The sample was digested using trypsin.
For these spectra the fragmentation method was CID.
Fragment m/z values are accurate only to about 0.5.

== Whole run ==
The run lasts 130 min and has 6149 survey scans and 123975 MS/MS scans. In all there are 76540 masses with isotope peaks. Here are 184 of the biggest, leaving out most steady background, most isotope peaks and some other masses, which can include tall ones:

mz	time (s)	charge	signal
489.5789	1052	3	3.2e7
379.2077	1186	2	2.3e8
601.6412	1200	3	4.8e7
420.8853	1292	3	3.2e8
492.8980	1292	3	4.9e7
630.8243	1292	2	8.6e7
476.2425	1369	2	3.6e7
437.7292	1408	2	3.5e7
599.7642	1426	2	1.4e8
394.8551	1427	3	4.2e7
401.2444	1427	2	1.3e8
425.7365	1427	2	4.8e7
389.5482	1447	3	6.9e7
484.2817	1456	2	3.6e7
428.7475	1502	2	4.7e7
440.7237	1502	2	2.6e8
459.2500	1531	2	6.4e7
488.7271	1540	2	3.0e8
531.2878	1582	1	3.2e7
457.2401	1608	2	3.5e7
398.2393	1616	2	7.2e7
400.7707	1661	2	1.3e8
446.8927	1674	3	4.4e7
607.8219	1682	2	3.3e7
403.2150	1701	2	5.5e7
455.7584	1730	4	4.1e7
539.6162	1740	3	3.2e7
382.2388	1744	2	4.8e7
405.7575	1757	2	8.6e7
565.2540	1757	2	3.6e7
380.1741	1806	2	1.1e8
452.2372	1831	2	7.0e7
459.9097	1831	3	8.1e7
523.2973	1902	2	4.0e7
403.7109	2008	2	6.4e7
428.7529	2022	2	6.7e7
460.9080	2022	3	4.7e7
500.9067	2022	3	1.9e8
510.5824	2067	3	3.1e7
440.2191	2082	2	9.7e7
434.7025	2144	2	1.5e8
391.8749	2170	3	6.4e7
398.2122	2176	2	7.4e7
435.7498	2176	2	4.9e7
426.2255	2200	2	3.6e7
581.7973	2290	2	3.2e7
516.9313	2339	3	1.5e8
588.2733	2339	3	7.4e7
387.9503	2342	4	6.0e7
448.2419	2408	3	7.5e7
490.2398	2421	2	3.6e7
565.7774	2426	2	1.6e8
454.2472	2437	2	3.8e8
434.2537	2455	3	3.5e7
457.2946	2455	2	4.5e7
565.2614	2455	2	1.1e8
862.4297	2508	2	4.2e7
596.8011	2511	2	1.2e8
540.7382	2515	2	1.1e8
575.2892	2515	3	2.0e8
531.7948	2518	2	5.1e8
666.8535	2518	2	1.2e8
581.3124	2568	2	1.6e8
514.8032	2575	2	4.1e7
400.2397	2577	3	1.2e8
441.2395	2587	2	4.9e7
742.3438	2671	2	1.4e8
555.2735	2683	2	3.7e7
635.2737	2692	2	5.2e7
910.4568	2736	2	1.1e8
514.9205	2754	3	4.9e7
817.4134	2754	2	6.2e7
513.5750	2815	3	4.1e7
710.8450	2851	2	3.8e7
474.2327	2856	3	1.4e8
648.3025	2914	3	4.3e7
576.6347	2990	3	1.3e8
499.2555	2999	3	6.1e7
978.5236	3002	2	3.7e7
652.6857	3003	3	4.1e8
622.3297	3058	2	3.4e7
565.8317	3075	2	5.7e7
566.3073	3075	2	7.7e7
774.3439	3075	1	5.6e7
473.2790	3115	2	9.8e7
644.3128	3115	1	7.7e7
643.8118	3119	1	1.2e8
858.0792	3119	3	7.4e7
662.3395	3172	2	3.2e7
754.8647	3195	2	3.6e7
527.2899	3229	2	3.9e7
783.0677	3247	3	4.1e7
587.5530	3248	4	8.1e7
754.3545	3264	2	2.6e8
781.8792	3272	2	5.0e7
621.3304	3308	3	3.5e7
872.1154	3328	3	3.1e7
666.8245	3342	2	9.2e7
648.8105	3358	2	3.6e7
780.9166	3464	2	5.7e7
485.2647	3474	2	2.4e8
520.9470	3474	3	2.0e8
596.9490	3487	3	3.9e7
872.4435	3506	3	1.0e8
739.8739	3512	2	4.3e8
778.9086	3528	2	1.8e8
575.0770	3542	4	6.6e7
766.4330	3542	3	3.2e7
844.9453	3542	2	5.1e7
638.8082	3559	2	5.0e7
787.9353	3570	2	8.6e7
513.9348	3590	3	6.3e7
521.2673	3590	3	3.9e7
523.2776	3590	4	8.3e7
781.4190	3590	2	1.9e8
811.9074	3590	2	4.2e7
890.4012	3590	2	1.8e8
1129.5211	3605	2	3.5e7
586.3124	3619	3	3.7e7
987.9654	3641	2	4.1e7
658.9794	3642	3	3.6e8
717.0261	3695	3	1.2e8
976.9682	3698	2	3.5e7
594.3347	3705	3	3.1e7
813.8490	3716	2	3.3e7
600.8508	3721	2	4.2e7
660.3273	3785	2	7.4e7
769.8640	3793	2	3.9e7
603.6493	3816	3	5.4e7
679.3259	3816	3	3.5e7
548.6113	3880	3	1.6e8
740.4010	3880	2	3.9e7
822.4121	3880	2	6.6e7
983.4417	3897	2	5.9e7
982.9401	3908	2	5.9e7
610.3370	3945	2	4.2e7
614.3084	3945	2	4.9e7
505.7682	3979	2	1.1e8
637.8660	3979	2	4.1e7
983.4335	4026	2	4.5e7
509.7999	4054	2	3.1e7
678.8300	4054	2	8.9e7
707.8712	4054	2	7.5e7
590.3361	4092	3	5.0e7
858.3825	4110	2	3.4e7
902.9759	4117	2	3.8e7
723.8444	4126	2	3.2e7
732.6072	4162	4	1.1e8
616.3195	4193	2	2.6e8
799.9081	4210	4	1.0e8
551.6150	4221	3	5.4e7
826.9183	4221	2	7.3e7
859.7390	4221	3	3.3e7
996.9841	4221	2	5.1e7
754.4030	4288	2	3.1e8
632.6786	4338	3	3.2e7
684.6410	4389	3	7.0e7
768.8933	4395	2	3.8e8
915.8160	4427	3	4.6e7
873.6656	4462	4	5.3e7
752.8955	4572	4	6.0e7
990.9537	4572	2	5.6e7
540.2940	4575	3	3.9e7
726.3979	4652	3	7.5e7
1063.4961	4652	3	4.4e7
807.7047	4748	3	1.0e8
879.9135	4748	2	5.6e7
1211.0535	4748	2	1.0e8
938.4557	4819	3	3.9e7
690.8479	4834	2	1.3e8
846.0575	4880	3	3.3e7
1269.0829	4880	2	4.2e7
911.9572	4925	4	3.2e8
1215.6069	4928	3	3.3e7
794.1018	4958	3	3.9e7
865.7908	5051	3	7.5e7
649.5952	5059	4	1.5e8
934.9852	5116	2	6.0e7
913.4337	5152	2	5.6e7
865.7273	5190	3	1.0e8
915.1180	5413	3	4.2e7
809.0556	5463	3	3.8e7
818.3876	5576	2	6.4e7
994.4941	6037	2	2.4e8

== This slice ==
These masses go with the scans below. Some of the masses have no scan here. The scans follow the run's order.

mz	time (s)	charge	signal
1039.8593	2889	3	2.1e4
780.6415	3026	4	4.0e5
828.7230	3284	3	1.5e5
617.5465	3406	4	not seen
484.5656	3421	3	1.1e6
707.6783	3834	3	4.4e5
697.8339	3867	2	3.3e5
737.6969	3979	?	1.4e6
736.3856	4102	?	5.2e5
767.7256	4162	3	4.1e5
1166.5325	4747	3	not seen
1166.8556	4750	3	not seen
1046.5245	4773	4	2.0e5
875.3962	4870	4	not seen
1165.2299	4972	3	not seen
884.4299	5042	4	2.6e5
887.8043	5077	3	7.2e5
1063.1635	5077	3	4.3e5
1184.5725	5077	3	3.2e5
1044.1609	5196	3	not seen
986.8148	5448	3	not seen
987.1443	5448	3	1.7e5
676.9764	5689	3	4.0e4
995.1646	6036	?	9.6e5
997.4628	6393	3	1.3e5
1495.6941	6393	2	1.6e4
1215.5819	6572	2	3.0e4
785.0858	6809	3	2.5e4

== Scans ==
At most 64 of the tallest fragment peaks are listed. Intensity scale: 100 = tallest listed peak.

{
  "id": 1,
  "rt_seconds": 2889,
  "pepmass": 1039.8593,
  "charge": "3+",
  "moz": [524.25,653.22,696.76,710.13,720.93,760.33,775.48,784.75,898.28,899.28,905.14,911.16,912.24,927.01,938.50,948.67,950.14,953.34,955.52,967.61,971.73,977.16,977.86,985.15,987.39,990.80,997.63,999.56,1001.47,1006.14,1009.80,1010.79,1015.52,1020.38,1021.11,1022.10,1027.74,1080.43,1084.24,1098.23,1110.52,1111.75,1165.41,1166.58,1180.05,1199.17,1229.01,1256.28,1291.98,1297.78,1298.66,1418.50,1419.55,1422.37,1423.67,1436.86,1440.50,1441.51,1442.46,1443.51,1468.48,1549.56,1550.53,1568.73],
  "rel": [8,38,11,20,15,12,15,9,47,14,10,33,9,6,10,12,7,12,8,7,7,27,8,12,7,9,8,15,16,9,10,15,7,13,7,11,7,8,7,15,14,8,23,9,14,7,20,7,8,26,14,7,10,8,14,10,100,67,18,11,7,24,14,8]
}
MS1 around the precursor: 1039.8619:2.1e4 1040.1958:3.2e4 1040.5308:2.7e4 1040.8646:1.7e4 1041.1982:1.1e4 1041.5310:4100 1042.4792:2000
Best match: ALSDHHVYLEGTLLKPNMVTPGHAC(cam)TQK (prob. 99%)
Explained peaks:
1440.50 → y13
1441.51 → y13 iso1
898.28 → y8
653.22 → b12-H2O++
911.16 → y24+++
977.16 → y18++
1297.78 → y23++
1549.56 → b14
1165.41 → b10
1229.01 → y22++
1001.47 → b18-H2O++
775.48 → b14++
720.93 → y13++
1098.23 → y20++ or y10
999.56 → y9
899.28 → y8 iso1
1550.53 → b14 iso1
1180.05 → y21++
1110.52 → b20++
1423.67 → y25++
760.33 → b7
948.67 → y17++ or b26+++
784.75 → y14++
1166.58 → b10 iso1
1568.73 → y14
1422.37 → b26++
1291.98 → b24++
524.25 → b5
1080.43 → y10-H2O
1418.50 → b13-H2O
1256.28 → b23++

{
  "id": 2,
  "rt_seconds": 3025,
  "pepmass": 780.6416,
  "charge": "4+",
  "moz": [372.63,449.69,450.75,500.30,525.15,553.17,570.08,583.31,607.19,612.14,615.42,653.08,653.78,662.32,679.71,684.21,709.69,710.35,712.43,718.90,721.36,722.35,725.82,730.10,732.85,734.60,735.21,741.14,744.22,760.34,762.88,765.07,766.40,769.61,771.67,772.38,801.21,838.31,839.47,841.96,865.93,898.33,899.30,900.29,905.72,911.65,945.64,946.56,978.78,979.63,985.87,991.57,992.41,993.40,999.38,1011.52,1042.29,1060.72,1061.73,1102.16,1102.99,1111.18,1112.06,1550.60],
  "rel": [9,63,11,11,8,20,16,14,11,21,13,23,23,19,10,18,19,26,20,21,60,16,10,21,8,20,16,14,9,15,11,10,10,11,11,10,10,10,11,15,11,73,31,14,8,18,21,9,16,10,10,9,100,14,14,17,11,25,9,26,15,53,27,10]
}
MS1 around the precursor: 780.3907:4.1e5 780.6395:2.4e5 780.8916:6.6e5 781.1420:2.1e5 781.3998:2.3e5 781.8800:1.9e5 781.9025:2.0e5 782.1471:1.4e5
Best match: ALSDHHVYLEGTLLKPN(deam)MVTPGHAC(cam)TQK with an M+1 precursor (prob. 90%)
Explained peaks:
898.33 → y8
449.69 → y8++
721.36 → y13++
1111.18 → b20++
899.30 → y8 iso1
1102.16 → b20-H2O++
1060.72 → b19++
612.14 → b11++
718.90 → b13++
945.64 → b17++
662.32 → b12++
911.65 → y24+++
760.34 → b7
841.96 → y15++
583.31 → b10++
999.38 → y9
615.42 → y11++
607.19 → y5
500.30 → y9++
839.47 → b15++
1042.29 → y19++
865.93 → y23+++
838.31 → b23+++
766.40 → b14-H2O++
801.21 → y7
744.22 → y6
732.85 → y20+++

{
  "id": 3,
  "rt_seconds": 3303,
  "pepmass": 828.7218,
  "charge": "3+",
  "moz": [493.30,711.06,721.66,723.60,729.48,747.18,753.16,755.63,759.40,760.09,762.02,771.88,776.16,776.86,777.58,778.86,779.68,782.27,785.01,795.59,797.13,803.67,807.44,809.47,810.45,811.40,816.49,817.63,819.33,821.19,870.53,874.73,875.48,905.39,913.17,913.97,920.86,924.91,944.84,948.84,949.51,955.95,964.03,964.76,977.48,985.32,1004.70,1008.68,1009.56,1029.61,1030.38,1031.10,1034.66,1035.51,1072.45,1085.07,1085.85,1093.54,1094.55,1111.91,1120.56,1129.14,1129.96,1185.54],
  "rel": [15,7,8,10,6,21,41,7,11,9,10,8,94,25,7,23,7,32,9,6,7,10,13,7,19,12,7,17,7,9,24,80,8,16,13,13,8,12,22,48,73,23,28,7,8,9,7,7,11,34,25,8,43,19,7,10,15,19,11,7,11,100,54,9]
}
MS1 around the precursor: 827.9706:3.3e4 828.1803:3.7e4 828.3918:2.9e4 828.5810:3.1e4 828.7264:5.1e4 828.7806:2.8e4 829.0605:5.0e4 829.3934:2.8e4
Best match: ILAQM(ox)TGTEYMQDPDEEALRR with an M+1 precursor (prob. 80%)
Explained peaks:
1129.14 → y19++
753.16 → y19+++
1029.61 → y17++
870.53 → y7-H2O
955.95 → y16++
1093.54 → y18++
905.39 → y15++
493.30 → y8++
762.02 → y12++
985.32 → y8 or b17++
1185.54 → y20++
729.48 → y18+++

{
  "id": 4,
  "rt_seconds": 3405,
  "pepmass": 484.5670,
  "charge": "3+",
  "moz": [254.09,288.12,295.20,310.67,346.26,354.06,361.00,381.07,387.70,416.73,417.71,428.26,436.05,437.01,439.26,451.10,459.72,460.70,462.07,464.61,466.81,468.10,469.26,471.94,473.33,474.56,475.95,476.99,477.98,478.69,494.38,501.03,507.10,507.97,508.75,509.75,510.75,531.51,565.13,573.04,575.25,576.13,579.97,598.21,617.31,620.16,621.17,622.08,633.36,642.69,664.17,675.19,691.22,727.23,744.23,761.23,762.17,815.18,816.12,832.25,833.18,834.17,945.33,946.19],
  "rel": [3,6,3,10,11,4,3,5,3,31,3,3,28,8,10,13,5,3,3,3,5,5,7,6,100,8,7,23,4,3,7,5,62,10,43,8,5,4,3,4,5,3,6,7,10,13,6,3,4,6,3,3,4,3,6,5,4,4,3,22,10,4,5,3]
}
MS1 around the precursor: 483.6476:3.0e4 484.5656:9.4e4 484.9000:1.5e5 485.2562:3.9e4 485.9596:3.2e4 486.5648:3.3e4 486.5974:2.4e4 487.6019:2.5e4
Best match: AFNELGEALAEC(cam)K (prob. 99%)
Explained peaks:
473.33 → b9++
507.10 → y4
508.75 → b10++
416.73 → b8++
436.05 → y3
832.25 → b8
620.16 → y5
346.26 → y6++
310.67 → y5++
507.97 → y4 iso1
833.18 → b8 iso1
617.31 → y11++
439.26 → y8++
437.01 → y3 iso1
621.17 → y5 iso1
945.33 → b9
575.25 → b5
761.23 → b7
691.22 → y6
462.07 → b4
946.19 → b9 iso1

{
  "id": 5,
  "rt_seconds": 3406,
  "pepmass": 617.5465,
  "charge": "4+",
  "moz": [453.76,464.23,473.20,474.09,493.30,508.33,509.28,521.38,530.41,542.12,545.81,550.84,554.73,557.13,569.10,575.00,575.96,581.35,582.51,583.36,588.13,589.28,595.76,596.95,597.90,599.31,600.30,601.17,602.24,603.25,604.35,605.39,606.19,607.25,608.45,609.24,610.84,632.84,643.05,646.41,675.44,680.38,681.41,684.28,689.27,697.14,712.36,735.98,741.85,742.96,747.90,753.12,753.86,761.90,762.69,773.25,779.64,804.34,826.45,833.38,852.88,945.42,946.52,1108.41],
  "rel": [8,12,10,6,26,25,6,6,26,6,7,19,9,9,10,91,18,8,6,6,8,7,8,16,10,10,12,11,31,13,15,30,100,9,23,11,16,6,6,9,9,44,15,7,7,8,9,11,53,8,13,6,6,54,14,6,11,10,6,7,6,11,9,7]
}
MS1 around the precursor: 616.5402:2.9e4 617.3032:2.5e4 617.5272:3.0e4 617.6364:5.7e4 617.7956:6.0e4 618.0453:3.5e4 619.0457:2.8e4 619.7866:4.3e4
Best match: ILAQMTGTEYMQDPDEEALRR (prob. 99%)
Explained peaks:
761.90 → y12++
741.85 → b13++
680.38 → y11++
493.30 → y8++
550.84 → y9++
747.90 → y19+++
945.42 → b9
554.73 → b10++
557.13 → b5
684.28 → b12++
1108.41 → b10
773.25 → y6
826.45 → y13++

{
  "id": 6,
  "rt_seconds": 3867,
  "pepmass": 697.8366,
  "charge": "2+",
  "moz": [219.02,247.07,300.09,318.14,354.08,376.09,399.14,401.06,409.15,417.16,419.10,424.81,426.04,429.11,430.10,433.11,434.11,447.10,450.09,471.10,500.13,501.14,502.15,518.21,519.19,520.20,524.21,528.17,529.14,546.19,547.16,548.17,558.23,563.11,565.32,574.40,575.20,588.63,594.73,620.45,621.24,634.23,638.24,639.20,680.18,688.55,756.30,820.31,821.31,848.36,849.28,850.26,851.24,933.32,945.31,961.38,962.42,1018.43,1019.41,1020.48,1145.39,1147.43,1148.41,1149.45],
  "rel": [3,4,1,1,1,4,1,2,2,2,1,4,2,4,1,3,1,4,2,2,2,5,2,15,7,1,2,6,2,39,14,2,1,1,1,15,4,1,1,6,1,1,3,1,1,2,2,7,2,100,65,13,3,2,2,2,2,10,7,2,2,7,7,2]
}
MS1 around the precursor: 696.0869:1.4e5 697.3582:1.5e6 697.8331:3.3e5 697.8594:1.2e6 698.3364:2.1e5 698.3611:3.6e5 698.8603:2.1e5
Best match: AFNELGEALAECK (prob. 55%)
Explained peaks:
546.19 → y5-NH3
820.31 → y8
433.11 → y4-NH3
219.02 → b2
821.31 → y8 iso1
450.09 → y4
933.32 → y9

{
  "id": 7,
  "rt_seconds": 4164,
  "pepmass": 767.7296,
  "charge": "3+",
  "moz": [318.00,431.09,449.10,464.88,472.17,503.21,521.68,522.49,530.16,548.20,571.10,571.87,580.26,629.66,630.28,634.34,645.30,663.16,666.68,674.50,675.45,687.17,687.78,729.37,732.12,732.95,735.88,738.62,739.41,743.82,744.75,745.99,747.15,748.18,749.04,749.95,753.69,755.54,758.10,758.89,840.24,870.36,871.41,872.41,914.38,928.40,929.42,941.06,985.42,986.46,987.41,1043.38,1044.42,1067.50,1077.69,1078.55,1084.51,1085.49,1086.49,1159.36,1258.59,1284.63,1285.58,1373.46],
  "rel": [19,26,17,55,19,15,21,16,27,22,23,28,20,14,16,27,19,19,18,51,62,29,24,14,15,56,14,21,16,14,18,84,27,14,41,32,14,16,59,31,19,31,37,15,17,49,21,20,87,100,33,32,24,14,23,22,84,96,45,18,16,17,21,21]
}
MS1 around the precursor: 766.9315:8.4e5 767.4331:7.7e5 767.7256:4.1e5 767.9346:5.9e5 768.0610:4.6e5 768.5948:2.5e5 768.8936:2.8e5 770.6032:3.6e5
Best match: ASYVAWGHSTVVDPWGQVLTK (prob. 75%)
Explained peaks:
464.88 → y8++
928.40 → y8
1043.38 → y9
571.87 → y10++
687.78 → b13++
1044.42 → y9 iso1
929.42 → y8 iso1
1373.46 → b13
941.06 → y17++
580.26 → b11++
645.30 → y6
1159.36 → b11
630.28 → b12++
1258.59 → b12
735.88 → b14++

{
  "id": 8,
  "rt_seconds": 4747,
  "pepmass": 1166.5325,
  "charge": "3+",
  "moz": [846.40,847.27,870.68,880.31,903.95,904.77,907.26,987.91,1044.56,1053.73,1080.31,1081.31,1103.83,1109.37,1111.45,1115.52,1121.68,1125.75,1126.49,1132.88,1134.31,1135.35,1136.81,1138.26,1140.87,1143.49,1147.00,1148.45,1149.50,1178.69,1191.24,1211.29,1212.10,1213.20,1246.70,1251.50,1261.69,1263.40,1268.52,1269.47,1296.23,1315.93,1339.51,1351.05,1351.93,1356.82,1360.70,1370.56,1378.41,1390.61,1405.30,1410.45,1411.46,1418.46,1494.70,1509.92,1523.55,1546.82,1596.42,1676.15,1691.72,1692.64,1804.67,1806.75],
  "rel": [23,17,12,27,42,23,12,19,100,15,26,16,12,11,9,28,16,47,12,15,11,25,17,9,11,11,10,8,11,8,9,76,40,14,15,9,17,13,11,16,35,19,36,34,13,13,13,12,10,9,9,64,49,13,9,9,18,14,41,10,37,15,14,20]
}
Best match: AHC(cam)LSEVEHDTMPADLPAIAADFVEDQEVC(cam)K (prob. 99%)
Explained peaks:
1044.56 → y19++ or b19++
1410.45 → b12 or y12
903.95 → b16++
1596.42 → b29++
1691.72 → y15
1339.51 → y11
1296.23 → b24++
1351.05 → y24++
1115.52 → b21++
846.40 → y15++
1806.75 → b16
987.91 → b18++
1523.55 → y13
1692.64 → y15 iso1
1246.70 → b23++
1546.82 → b28++
1360.70 → b25++
907.26 → y7
1268.52 → y10
1676.15 → b30++
1251.50 → a11 or y10-NH3

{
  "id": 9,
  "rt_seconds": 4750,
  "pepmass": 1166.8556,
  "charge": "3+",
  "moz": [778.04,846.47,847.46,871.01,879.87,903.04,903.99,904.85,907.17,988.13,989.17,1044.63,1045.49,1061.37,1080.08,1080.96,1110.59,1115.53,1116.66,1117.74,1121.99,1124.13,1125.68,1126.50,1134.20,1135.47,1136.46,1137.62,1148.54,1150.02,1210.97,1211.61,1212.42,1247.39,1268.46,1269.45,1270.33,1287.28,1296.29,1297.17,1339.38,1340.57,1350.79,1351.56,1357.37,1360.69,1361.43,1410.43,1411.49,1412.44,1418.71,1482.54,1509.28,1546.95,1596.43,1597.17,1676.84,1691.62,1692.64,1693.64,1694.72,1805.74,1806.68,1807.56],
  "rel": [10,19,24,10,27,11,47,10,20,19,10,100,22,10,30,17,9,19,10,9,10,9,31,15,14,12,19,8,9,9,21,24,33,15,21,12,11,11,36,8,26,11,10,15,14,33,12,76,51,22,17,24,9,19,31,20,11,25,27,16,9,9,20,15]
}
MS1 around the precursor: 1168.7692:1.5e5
Best match: AHC(cam)LSEVEHDTMPADLPAIAADFVEDQ(deam)EVC(cam)K (prob. 45%)
Explained peaks:
1044.63 → b19++
1410.43 → b12
903.99 → b16++
1296.29 → b24++
1360.69 → b25++
1596.43 → b29++
1080.08 → b20++
1482.54 → b27++
847.46 → b15++
1806.68 → b16
1546.95 → b28++
1136.46 → y9-H2O
1115.53 → b21++
1351.56 → y24++ or b25-H2O++
1807.56 → b16 iso1
1676.84 → b30++
1287.28 → y23++ or b24-H2O++
1110.59 → y20++
1805.74 → y16
1509.28 → y27++
1137.62 → y9-H2O iso1

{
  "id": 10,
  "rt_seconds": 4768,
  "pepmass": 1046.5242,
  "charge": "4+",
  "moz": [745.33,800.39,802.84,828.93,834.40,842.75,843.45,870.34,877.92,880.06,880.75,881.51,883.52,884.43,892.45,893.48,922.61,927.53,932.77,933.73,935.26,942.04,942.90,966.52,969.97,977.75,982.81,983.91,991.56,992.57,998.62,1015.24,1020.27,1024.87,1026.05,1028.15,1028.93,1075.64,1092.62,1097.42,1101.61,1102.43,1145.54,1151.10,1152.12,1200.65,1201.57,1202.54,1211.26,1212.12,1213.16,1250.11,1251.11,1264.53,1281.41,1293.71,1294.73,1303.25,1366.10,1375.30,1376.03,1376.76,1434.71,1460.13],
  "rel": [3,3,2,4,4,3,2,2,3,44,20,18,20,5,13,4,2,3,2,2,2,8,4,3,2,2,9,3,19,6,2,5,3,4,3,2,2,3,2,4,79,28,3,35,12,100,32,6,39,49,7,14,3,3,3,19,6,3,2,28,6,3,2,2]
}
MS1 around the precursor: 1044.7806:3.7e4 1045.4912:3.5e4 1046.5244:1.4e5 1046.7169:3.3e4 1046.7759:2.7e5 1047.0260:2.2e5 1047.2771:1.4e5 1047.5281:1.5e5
Best match: VILKEPDLQDLGIYSVVVPDADEDTSASHTLTEEELNK (prob. 90%)
Explained peaks:
1200.65 → y22++
1101.61 → y20++
1151.10 → y21++
1375.30 → y25++
883.52 → b16-H2O++
991.56 → b18++
1293.71 → y24++ or a12
1250.11 → y23++
892.45 → b16++
982.81 → b18-H2O++
942.04 → b17++
1434.71 → b13

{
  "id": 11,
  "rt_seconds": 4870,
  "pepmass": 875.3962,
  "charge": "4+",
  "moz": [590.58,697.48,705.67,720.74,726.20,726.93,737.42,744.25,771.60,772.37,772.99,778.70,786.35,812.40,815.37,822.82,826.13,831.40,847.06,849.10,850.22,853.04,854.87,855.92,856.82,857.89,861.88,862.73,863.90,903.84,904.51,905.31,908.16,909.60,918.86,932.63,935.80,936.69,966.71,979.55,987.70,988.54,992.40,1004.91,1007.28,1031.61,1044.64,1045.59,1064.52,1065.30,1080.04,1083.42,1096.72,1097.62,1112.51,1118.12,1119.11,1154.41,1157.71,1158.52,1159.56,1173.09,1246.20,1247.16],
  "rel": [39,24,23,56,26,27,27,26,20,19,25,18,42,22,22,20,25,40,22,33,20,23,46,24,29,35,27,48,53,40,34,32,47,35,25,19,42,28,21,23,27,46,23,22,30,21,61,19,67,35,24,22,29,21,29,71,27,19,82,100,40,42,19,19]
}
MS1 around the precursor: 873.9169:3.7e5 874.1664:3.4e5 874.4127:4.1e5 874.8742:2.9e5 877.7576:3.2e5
Best match: AHC(cam)LSEVEHDTMPADLPAIAADFVEDQEVC(cam)K with an M+1 precursor (prob. 80%); or AHC(cam)LSEVEHDTMPADLPAIAADFVEDQ(deam)EVC(cam)K (prob. 5%)
A deamidated peptide is hard to tell from a heavier isotope of the unmodified one.
Explained peaks (first sequence):
1118.12 → b30+++
1044.64 → y19++ or b19++
1173.09 → b22++
903.84 → b16++
1080.04 → b20++

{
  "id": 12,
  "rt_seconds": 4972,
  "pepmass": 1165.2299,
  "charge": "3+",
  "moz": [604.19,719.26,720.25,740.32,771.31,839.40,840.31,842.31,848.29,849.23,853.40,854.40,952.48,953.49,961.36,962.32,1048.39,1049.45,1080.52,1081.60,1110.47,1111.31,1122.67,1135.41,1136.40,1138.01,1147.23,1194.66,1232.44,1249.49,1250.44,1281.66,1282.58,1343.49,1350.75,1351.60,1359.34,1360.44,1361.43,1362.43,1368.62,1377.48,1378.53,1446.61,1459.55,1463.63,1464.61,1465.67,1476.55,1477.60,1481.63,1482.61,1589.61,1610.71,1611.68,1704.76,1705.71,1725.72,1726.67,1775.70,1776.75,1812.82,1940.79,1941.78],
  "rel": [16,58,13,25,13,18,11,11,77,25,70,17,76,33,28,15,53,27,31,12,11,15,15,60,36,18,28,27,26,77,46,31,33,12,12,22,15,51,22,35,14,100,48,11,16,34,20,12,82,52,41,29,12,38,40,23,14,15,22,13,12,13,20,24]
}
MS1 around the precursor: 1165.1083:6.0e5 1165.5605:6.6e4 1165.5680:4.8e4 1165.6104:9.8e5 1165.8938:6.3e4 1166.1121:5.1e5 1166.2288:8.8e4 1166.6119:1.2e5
Best match: M(ox)FIIDKVDGDVCSLNEFSITGSTYAPEGEVLK (prob. 90%)
Explained peaks:
1249.49 → b11
1362.43 → b25++
1194.66 → b22++
1351.60 → y13
1122.67 → b20++
771.31 → y7
842.31 → y8

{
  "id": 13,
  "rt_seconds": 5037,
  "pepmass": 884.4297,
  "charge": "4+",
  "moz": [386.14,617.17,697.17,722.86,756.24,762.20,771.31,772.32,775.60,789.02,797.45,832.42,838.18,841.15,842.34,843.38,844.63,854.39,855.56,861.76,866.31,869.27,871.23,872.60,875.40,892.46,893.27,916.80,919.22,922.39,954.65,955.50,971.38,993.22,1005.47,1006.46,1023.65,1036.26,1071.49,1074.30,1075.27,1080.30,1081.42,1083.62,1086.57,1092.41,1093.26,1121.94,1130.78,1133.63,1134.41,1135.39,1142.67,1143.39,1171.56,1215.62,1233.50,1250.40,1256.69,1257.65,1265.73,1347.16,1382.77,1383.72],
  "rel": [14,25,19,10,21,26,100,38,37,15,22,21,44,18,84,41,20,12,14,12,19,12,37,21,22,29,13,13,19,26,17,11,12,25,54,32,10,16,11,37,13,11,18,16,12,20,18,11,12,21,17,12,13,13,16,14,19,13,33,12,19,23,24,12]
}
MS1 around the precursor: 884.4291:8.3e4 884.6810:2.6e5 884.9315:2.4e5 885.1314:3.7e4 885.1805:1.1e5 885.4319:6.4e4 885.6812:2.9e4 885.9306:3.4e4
Against scan 12, this peptide measures about 41.02 Da heavier. Recurring here: scan 12's y7 and y8. Moved by the same mass, divided by the ion's charge: scan 12's b25++ to 1382.77.
Best match: MFIIDKVDGDVC(cam)SLNEFSITGSTYAPEGEVLK (prob. 90%)
Explained peaks:
771.31 → y7
842.34 → y8
1005.47 → y9
843.38 → y8 iso1
772.32 → y7 iso1
1256.69 → b23-H2O++
1006.46 → y9 iso1
1382.77 → b25++
1347.16 → b24++
797.45 → b14++
1092.41 → b19++
919.22 → b16++
1233.50 → b11
697.17 → b12++
1265.73 → b23++
1083.62 → b19-H2O++
1171.56 → b21++
1036.26 → b18++
386.14 → y7++
1250.40 → y12
971.38 → y18++
854.39 → b15++
1071.49 → y20++

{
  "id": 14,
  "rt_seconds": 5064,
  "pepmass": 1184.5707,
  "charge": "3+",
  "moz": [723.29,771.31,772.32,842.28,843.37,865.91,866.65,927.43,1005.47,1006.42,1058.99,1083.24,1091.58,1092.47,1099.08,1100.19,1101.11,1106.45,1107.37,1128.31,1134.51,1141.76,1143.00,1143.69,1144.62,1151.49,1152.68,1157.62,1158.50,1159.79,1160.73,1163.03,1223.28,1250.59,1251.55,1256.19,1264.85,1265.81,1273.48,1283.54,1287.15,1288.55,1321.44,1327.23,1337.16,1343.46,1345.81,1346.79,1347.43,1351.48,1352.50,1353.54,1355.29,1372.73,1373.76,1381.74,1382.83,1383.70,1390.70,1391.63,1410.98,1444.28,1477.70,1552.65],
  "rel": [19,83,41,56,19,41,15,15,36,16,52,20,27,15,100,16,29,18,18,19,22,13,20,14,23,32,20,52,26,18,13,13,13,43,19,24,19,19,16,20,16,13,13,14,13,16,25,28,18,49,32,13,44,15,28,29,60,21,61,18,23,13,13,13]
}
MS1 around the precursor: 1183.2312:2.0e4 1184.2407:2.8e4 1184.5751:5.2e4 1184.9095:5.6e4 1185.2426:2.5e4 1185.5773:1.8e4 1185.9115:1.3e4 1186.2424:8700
Best match: M(ox)FIIDKVDGDVC(cam)SLNEFSITGSTYAPEGEVLK with an M+1 precursor (prob. 60%)
Explained peaks:
771.31 → y7
1390.70 → b25++
842.28 → y8
1351.48 → y13
1355.29 → b24++
1250.59 → y12
772.32 → y7 iso1
1005.47 → y9
1352.50 → y13 iso1
1151.49 → y21++ or b20++
1091.58 → b19-H2O++
843.37 → y8 iso1
1251.55 → y12 iso1
1106.45 → y10
1287.15 → y24++
1273.48 → b23++
1006.42 → y9 iso1
1223.28 → b22++

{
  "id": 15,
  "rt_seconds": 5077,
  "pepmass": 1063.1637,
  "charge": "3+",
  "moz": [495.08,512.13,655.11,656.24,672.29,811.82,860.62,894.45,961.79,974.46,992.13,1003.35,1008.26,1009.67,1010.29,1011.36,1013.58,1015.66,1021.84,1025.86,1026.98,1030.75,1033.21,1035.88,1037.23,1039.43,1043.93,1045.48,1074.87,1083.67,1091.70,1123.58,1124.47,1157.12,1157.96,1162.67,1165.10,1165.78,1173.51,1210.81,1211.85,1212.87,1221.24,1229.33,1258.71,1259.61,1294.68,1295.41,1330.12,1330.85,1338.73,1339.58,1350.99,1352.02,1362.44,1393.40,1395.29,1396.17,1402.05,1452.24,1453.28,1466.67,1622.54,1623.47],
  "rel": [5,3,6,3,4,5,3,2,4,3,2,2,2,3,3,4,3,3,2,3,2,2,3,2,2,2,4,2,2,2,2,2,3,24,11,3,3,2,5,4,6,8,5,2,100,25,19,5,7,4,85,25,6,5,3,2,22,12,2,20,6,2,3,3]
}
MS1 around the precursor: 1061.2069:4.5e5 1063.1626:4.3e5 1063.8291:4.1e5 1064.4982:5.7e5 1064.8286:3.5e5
Best match: AAAANLC(cam)PGDVILAIDGFGTESMTHADAQDR (prob. 90%)
Explained peaks:
1258.71 → y24++
1338.73 → y25++
1395.29 → y26++
1452.24 → y27++
672.29 → b7
1623.47 → y15 iso1
1622.54 → y15

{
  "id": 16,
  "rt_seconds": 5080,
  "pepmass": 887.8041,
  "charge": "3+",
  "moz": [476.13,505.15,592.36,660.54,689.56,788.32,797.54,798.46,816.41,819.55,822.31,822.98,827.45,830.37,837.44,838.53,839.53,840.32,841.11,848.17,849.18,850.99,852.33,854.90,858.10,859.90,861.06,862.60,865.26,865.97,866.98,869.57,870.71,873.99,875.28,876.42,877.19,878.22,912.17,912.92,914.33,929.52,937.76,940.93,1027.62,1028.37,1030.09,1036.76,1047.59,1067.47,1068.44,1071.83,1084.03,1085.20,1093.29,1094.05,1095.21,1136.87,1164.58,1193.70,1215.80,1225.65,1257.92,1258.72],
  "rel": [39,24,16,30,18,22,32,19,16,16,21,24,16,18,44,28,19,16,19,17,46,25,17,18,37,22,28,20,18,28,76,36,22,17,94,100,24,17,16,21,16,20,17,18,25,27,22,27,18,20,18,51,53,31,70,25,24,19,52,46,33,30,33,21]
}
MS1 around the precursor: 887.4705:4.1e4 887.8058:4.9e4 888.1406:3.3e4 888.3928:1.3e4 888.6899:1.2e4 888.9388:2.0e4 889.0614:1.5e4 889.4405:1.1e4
Best match: LRNPPVNSLSLEC(cam)LTEFTISLEK with an M+1 precursor (prob. 35%)
Explained peaks:
1093.29 → b19++
837.44 → y7
476.13 → y4
1257.92 → b22++
797.54 → b14++
838.53 → y7 iso1
1036.76 → b18++
1067.47 → y9
1136.87 → b20++
848.17 → b15++
819.55 → y7-H2O

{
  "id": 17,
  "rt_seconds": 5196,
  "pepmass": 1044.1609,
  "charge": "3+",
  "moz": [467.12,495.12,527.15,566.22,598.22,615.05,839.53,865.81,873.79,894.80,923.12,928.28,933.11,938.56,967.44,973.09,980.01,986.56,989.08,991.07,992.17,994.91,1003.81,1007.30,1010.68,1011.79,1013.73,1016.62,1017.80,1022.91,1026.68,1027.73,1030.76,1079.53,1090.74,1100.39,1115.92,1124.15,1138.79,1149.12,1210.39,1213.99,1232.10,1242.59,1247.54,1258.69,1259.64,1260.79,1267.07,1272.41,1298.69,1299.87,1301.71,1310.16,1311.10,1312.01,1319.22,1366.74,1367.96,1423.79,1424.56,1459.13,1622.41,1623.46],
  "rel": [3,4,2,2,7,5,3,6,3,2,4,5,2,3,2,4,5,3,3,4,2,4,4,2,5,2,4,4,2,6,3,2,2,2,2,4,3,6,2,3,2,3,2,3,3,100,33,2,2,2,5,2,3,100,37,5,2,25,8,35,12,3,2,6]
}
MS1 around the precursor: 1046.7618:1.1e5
Relative to scan 15, this peptide measures about 57.01 Da lighter. The peaks in common include scan 15's y24++. Shifted by that mass, divided by the ion's charge: that scan's y25++ to 1310.16, y26++ to 1366.74, y27++ to 1423.79.
Best match: AAAANLCPGDVILAIDGFGTESMTHADAQDR (prob. 90%)
Explained peaks:
1310.16 → y25++
1258.69 → y24++
1423.79 → y27++
1366.74 → y26++
598.22 → b7-NH3
1124.15 → y21++
1459.13 → y28++
1242.59 → y11-H2O
1079.53 → b12-NH3

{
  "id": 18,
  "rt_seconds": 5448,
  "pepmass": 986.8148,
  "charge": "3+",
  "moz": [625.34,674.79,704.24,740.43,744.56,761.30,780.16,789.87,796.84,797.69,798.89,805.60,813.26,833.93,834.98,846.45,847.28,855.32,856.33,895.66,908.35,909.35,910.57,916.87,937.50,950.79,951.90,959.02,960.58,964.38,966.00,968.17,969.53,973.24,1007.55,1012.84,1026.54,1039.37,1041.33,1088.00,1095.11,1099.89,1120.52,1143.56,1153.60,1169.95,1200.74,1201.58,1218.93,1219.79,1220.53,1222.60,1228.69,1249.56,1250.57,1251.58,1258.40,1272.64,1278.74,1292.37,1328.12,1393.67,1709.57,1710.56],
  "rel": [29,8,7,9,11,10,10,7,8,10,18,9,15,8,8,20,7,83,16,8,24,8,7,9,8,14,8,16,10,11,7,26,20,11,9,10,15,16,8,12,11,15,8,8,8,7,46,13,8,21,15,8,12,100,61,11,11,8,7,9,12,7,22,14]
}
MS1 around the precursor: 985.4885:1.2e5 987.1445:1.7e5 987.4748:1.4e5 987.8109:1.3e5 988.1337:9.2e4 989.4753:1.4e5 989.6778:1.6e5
Best match: DISVLQC(cam)HGDC(cam)DPLVPLMFGSLTVER (prob. 90%)
Explained peaks:
1249.56 → y11
855.32 → b15++
1250.57 → y11 iso1
625.34 → y11++
908.35 → y8
1709.57 → b15
846.45 → b15-H2O++
1039.37 → y9
1099.89 → b19++
1710.56 → b15 iso1
1328.12 → b24++
761.30 → y7
780.16 → y14++
960.58 → b17++
740.43 → b13-H2O++
674.79 → y12++
796.84 → b14-H2O++
1272.64 → y22++
909.35 → y8 iso1
1218.93 → b22-H2O++
1278.74 → b23++
966.00 → y17-H2O++
704.24 → y6

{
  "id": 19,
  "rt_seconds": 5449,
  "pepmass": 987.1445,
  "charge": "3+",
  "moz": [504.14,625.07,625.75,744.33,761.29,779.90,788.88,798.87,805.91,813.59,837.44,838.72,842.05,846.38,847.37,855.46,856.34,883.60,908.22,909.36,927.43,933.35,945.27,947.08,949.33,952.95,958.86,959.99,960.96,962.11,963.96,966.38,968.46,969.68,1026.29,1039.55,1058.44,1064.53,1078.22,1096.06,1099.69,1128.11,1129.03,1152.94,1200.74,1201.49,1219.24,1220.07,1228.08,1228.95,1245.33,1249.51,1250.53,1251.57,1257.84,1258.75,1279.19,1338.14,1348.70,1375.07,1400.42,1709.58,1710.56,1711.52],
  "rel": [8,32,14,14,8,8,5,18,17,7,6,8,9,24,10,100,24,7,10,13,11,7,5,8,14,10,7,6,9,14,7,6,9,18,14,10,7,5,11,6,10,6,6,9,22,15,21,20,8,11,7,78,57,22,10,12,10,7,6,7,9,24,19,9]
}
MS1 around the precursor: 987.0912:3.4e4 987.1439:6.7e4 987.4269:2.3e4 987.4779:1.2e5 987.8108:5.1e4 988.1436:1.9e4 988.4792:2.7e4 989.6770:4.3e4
Best match: DISVLQC(cam)HGDC(cam)DPLVPLMFGSLTVER with an M+1 precursor (prob. 90%)
Explained peaks:
855.46 → b15++
1249.51 → y11
1250.53 → y11 iso1
625.07 → y11++
1709.58 → b15
846.38 → b15-H2O++
1219.24 → b22-H2O++
1710.56 → b15 iso1
805.91 → b14++
744.33 → y7-NH3
1026.29 → b18++
1039.55 → y9
1099.69 → b19++
1400.42 → b12
1228.08 → b22++
761.29 → y7
779.90 → y14++
504.14 → y4
837.44 → y15++
1348.70 → y12
1128.11 → b20++

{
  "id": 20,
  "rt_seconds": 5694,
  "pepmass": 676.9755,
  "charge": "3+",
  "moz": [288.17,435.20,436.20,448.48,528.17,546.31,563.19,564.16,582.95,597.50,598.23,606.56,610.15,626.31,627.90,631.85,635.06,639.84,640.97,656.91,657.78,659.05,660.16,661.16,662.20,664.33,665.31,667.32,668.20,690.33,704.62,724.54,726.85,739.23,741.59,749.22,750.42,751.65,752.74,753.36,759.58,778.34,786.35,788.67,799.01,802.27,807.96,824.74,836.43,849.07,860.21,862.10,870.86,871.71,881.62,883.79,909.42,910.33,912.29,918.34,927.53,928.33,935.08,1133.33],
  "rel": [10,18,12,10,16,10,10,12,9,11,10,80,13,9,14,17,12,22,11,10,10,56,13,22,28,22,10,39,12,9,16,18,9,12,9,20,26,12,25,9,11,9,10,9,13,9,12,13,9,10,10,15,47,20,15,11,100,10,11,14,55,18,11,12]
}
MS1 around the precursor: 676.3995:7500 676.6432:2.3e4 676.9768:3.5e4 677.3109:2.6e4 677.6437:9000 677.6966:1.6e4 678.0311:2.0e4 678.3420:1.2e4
Best match: GQNDLMGTAEDFADQFLR with an M+1 precursor (prob. 90%)
Explained peaks:
606.56 → y10++
659.05 → b6
927.53 → b17++
870.86 → b16++
749.22 → y6
435.20 → y3
528.17 → b5
660.16 → b6 iso1
656.91 → y11++
563.19 → y4
288.17 → y2

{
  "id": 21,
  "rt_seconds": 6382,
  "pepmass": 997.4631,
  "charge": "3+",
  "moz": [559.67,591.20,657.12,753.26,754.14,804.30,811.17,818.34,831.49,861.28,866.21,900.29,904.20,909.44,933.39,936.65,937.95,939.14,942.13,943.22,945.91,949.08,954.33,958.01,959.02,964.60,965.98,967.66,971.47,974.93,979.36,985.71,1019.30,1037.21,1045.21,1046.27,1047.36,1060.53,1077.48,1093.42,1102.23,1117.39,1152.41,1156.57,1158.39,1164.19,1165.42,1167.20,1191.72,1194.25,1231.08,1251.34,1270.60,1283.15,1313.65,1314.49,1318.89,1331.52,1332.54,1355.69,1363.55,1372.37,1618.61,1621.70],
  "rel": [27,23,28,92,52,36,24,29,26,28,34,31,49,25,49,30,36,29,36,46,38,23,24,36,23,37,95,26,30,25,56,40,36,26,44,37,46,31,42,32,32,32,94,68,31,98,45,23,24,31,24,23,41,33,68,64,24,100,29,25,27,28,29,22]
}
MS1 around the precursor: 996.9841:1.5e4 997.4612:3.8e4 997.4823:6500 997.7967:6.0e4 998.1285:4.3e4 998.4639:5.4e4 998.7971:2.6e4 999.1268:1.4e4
Best match: AGQYDGLVELATICALCNDSSLDFNETK (prob. 90%)
Explained peaks:
1331.52 → b13
753.26 → y6
754.14 → y6 iso1
933.39 → b9
804.30 → b8
1019.30 → b20++
866.21 → y7
1117.39 → b11
1618.61 → b16
1332.54 → b13 iso1
1372.37 → y12 or b26++
861.28 → b17++
1363.55 → b26-H2O++ or b26-NH3++
909.44 → b18-H2O++

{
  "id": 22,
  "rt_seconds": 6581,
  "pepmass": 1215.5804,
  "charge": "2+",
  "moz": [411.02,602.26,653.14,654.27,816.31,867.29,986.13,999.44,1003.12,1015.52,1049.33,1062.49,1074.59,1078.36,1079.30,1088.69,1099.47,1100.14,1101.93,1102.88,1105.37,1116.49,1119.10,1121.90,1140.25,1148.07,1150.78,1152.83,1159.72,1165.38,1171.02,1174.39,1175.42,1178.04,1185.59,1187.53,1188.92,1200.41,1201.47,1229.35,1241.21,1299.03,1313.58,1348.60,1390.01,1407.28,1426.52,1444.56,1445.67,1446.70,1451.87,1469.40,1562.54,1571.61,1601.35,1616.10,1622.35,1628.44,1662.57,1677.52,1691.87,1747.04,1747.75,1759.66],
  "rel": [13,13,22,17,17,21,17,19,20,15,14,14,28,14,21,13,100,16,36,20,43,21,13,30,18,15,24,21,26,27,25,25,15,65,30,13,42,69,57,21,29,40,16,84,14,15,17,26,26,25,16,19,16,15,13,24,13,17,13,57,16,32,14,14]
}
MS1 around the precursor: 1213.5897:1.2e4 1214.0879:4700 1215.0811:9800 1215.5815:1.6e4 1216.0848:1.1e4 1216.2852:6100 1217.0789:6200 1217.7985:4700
Best match: AGVPMEVMGLMLGEFVDDYTVR with an M+1 precursor (prob. 40%)
Explained peaks:
1200.41 → y10
1201.47 → y10 iso1
1101.93 → y19++
1445.67 → y12 iso1
1444.56 → y12
653.14 → y5
1229.35 → b12
867.29 → y7
1116.49 → b11
1426.52 → y12-H2O
1562.54 → b15
1313.58 → y11

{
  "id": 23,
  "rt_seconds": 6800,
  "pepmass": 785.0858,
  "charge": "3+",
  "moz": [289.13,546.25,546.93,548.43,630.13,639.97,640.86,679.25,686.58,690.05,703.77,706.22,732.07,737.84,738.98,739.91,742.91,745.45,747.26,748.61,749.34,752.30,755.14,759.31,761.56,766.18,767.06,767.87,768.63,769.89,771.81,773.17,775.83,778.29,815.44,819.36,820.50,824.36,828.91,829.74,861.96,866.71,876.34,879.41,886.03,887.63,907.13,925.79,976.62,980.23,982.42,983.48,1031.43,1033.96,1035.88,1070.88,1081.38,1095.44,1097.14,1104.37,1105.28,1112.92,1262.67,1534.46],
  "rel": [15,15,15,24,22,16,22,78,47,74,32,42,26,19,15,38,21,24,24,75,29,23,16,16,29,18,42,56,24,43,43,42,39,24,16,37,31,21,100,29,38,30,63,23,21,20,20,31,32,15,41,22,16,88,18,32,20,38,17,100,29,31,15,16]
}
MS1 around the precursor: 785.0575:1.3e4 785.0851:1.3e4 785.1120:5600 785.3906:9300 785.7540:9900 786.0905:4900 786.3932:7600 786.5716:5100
Best match: TQTGNTTTINIIICTVDYLLR (prob. 90%)
Explained peaks:
828.91 → b16-H2O++
1033.96 → b19++
679.25 → y5
876.34 → y15++
686.58 → b13++
982.42 → y8
1095.44 → y9
778.29 → y6
548.43 → y9++
879.41 → y7
630.13 → b12++
737.84 → b14++
546.25 → y4-H2O

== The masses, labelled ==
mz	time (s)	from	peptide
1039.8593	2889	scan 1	ALSDHHVYLEGTLLKPNMVTPGHAC(cam)TQK
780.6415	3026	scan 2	ALSDHHVYLEGTLLKPN(deam)MVTPGHAC(cam)TQK with an M+1 precursor
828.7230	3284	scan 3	ILAQM(ox)TGTEYMQDPDEEALRR with an M+1 precursor (uncertain)
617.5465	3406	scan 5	ILAQMTGTEYMQDPDEEALRR
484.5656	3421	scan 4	AFNELGEALAEC(cam)K
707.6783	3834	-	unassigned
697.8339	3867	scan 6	AFNELGEALAECK (uncertain)
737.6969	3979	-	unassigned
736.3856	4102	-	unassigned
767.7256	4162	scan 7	ASYVAWGHSTVVDPWGQVLTK (uncertain)
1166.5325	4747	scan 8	AHC(cam)LSEVEHDTMPADLPAIAADFVEDQEVC(cam)K
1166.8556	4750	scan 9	AHC(cam)LSEVEHDTMPADLPAIAADFVEDQ(deam)EVC(cam)K (only a guess)
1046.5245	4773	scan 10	VILKEPDLQDLGIYSVVVPDADEDTSASHTLTEEELNK
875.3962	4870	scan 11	AHC(cam)LSEVEHDTMPADLPAIAADFVEDQEVC(cam)K with an M+1 precursor (uncertain)
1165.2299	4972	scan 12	M(ox)FIIDKVDGDVCSLNEFSITGSTYAPEGEVLK
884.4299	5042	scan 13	MFIIDKVDGDVC(cam)SLNEFSITGSTYAPEGEVLK
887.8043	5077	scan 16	LRNPPVNSLSLEC(cam)LTEFTISLEK with an M+1 precursor (only a guess)
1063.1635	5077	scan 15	AAAANLC(cam)PGDVILAIDGFGTESMTHADAQDR
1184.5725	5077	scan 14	M(ox)FIIDKVDGDVC(cam)SLNEFSITGSTYAPEGEVLK with an M+1 precursor (uncertain)
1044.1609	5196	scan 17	AAAANLCPGDVILAIDGFGTESMTHADAQDR
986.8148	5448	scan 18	DISVLQC(cam)HGDC(cam)DPLVPLMFGSLTVER
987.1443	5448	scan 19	DISVLQC(cam)HGDC(cam)DPLVPLMFGSLTVER with an M+1 precursor
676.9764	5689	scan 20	GQNDLMGTAEDFADQFLR with an M+1 precursor
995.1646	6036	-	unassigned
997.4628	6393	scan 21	AGQYDGLVELATICALCNDSSLDFNETK
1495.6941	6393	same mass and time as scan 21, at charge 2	AGQYDGLVELATICALCNDSSLDFNETK
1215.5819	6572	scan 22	AGVPMEVMGLMLGEFVDDYTVR with an M+1 precursor (only a guess)
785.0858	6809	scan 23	TQTGNTTTINIIICTVDYLLR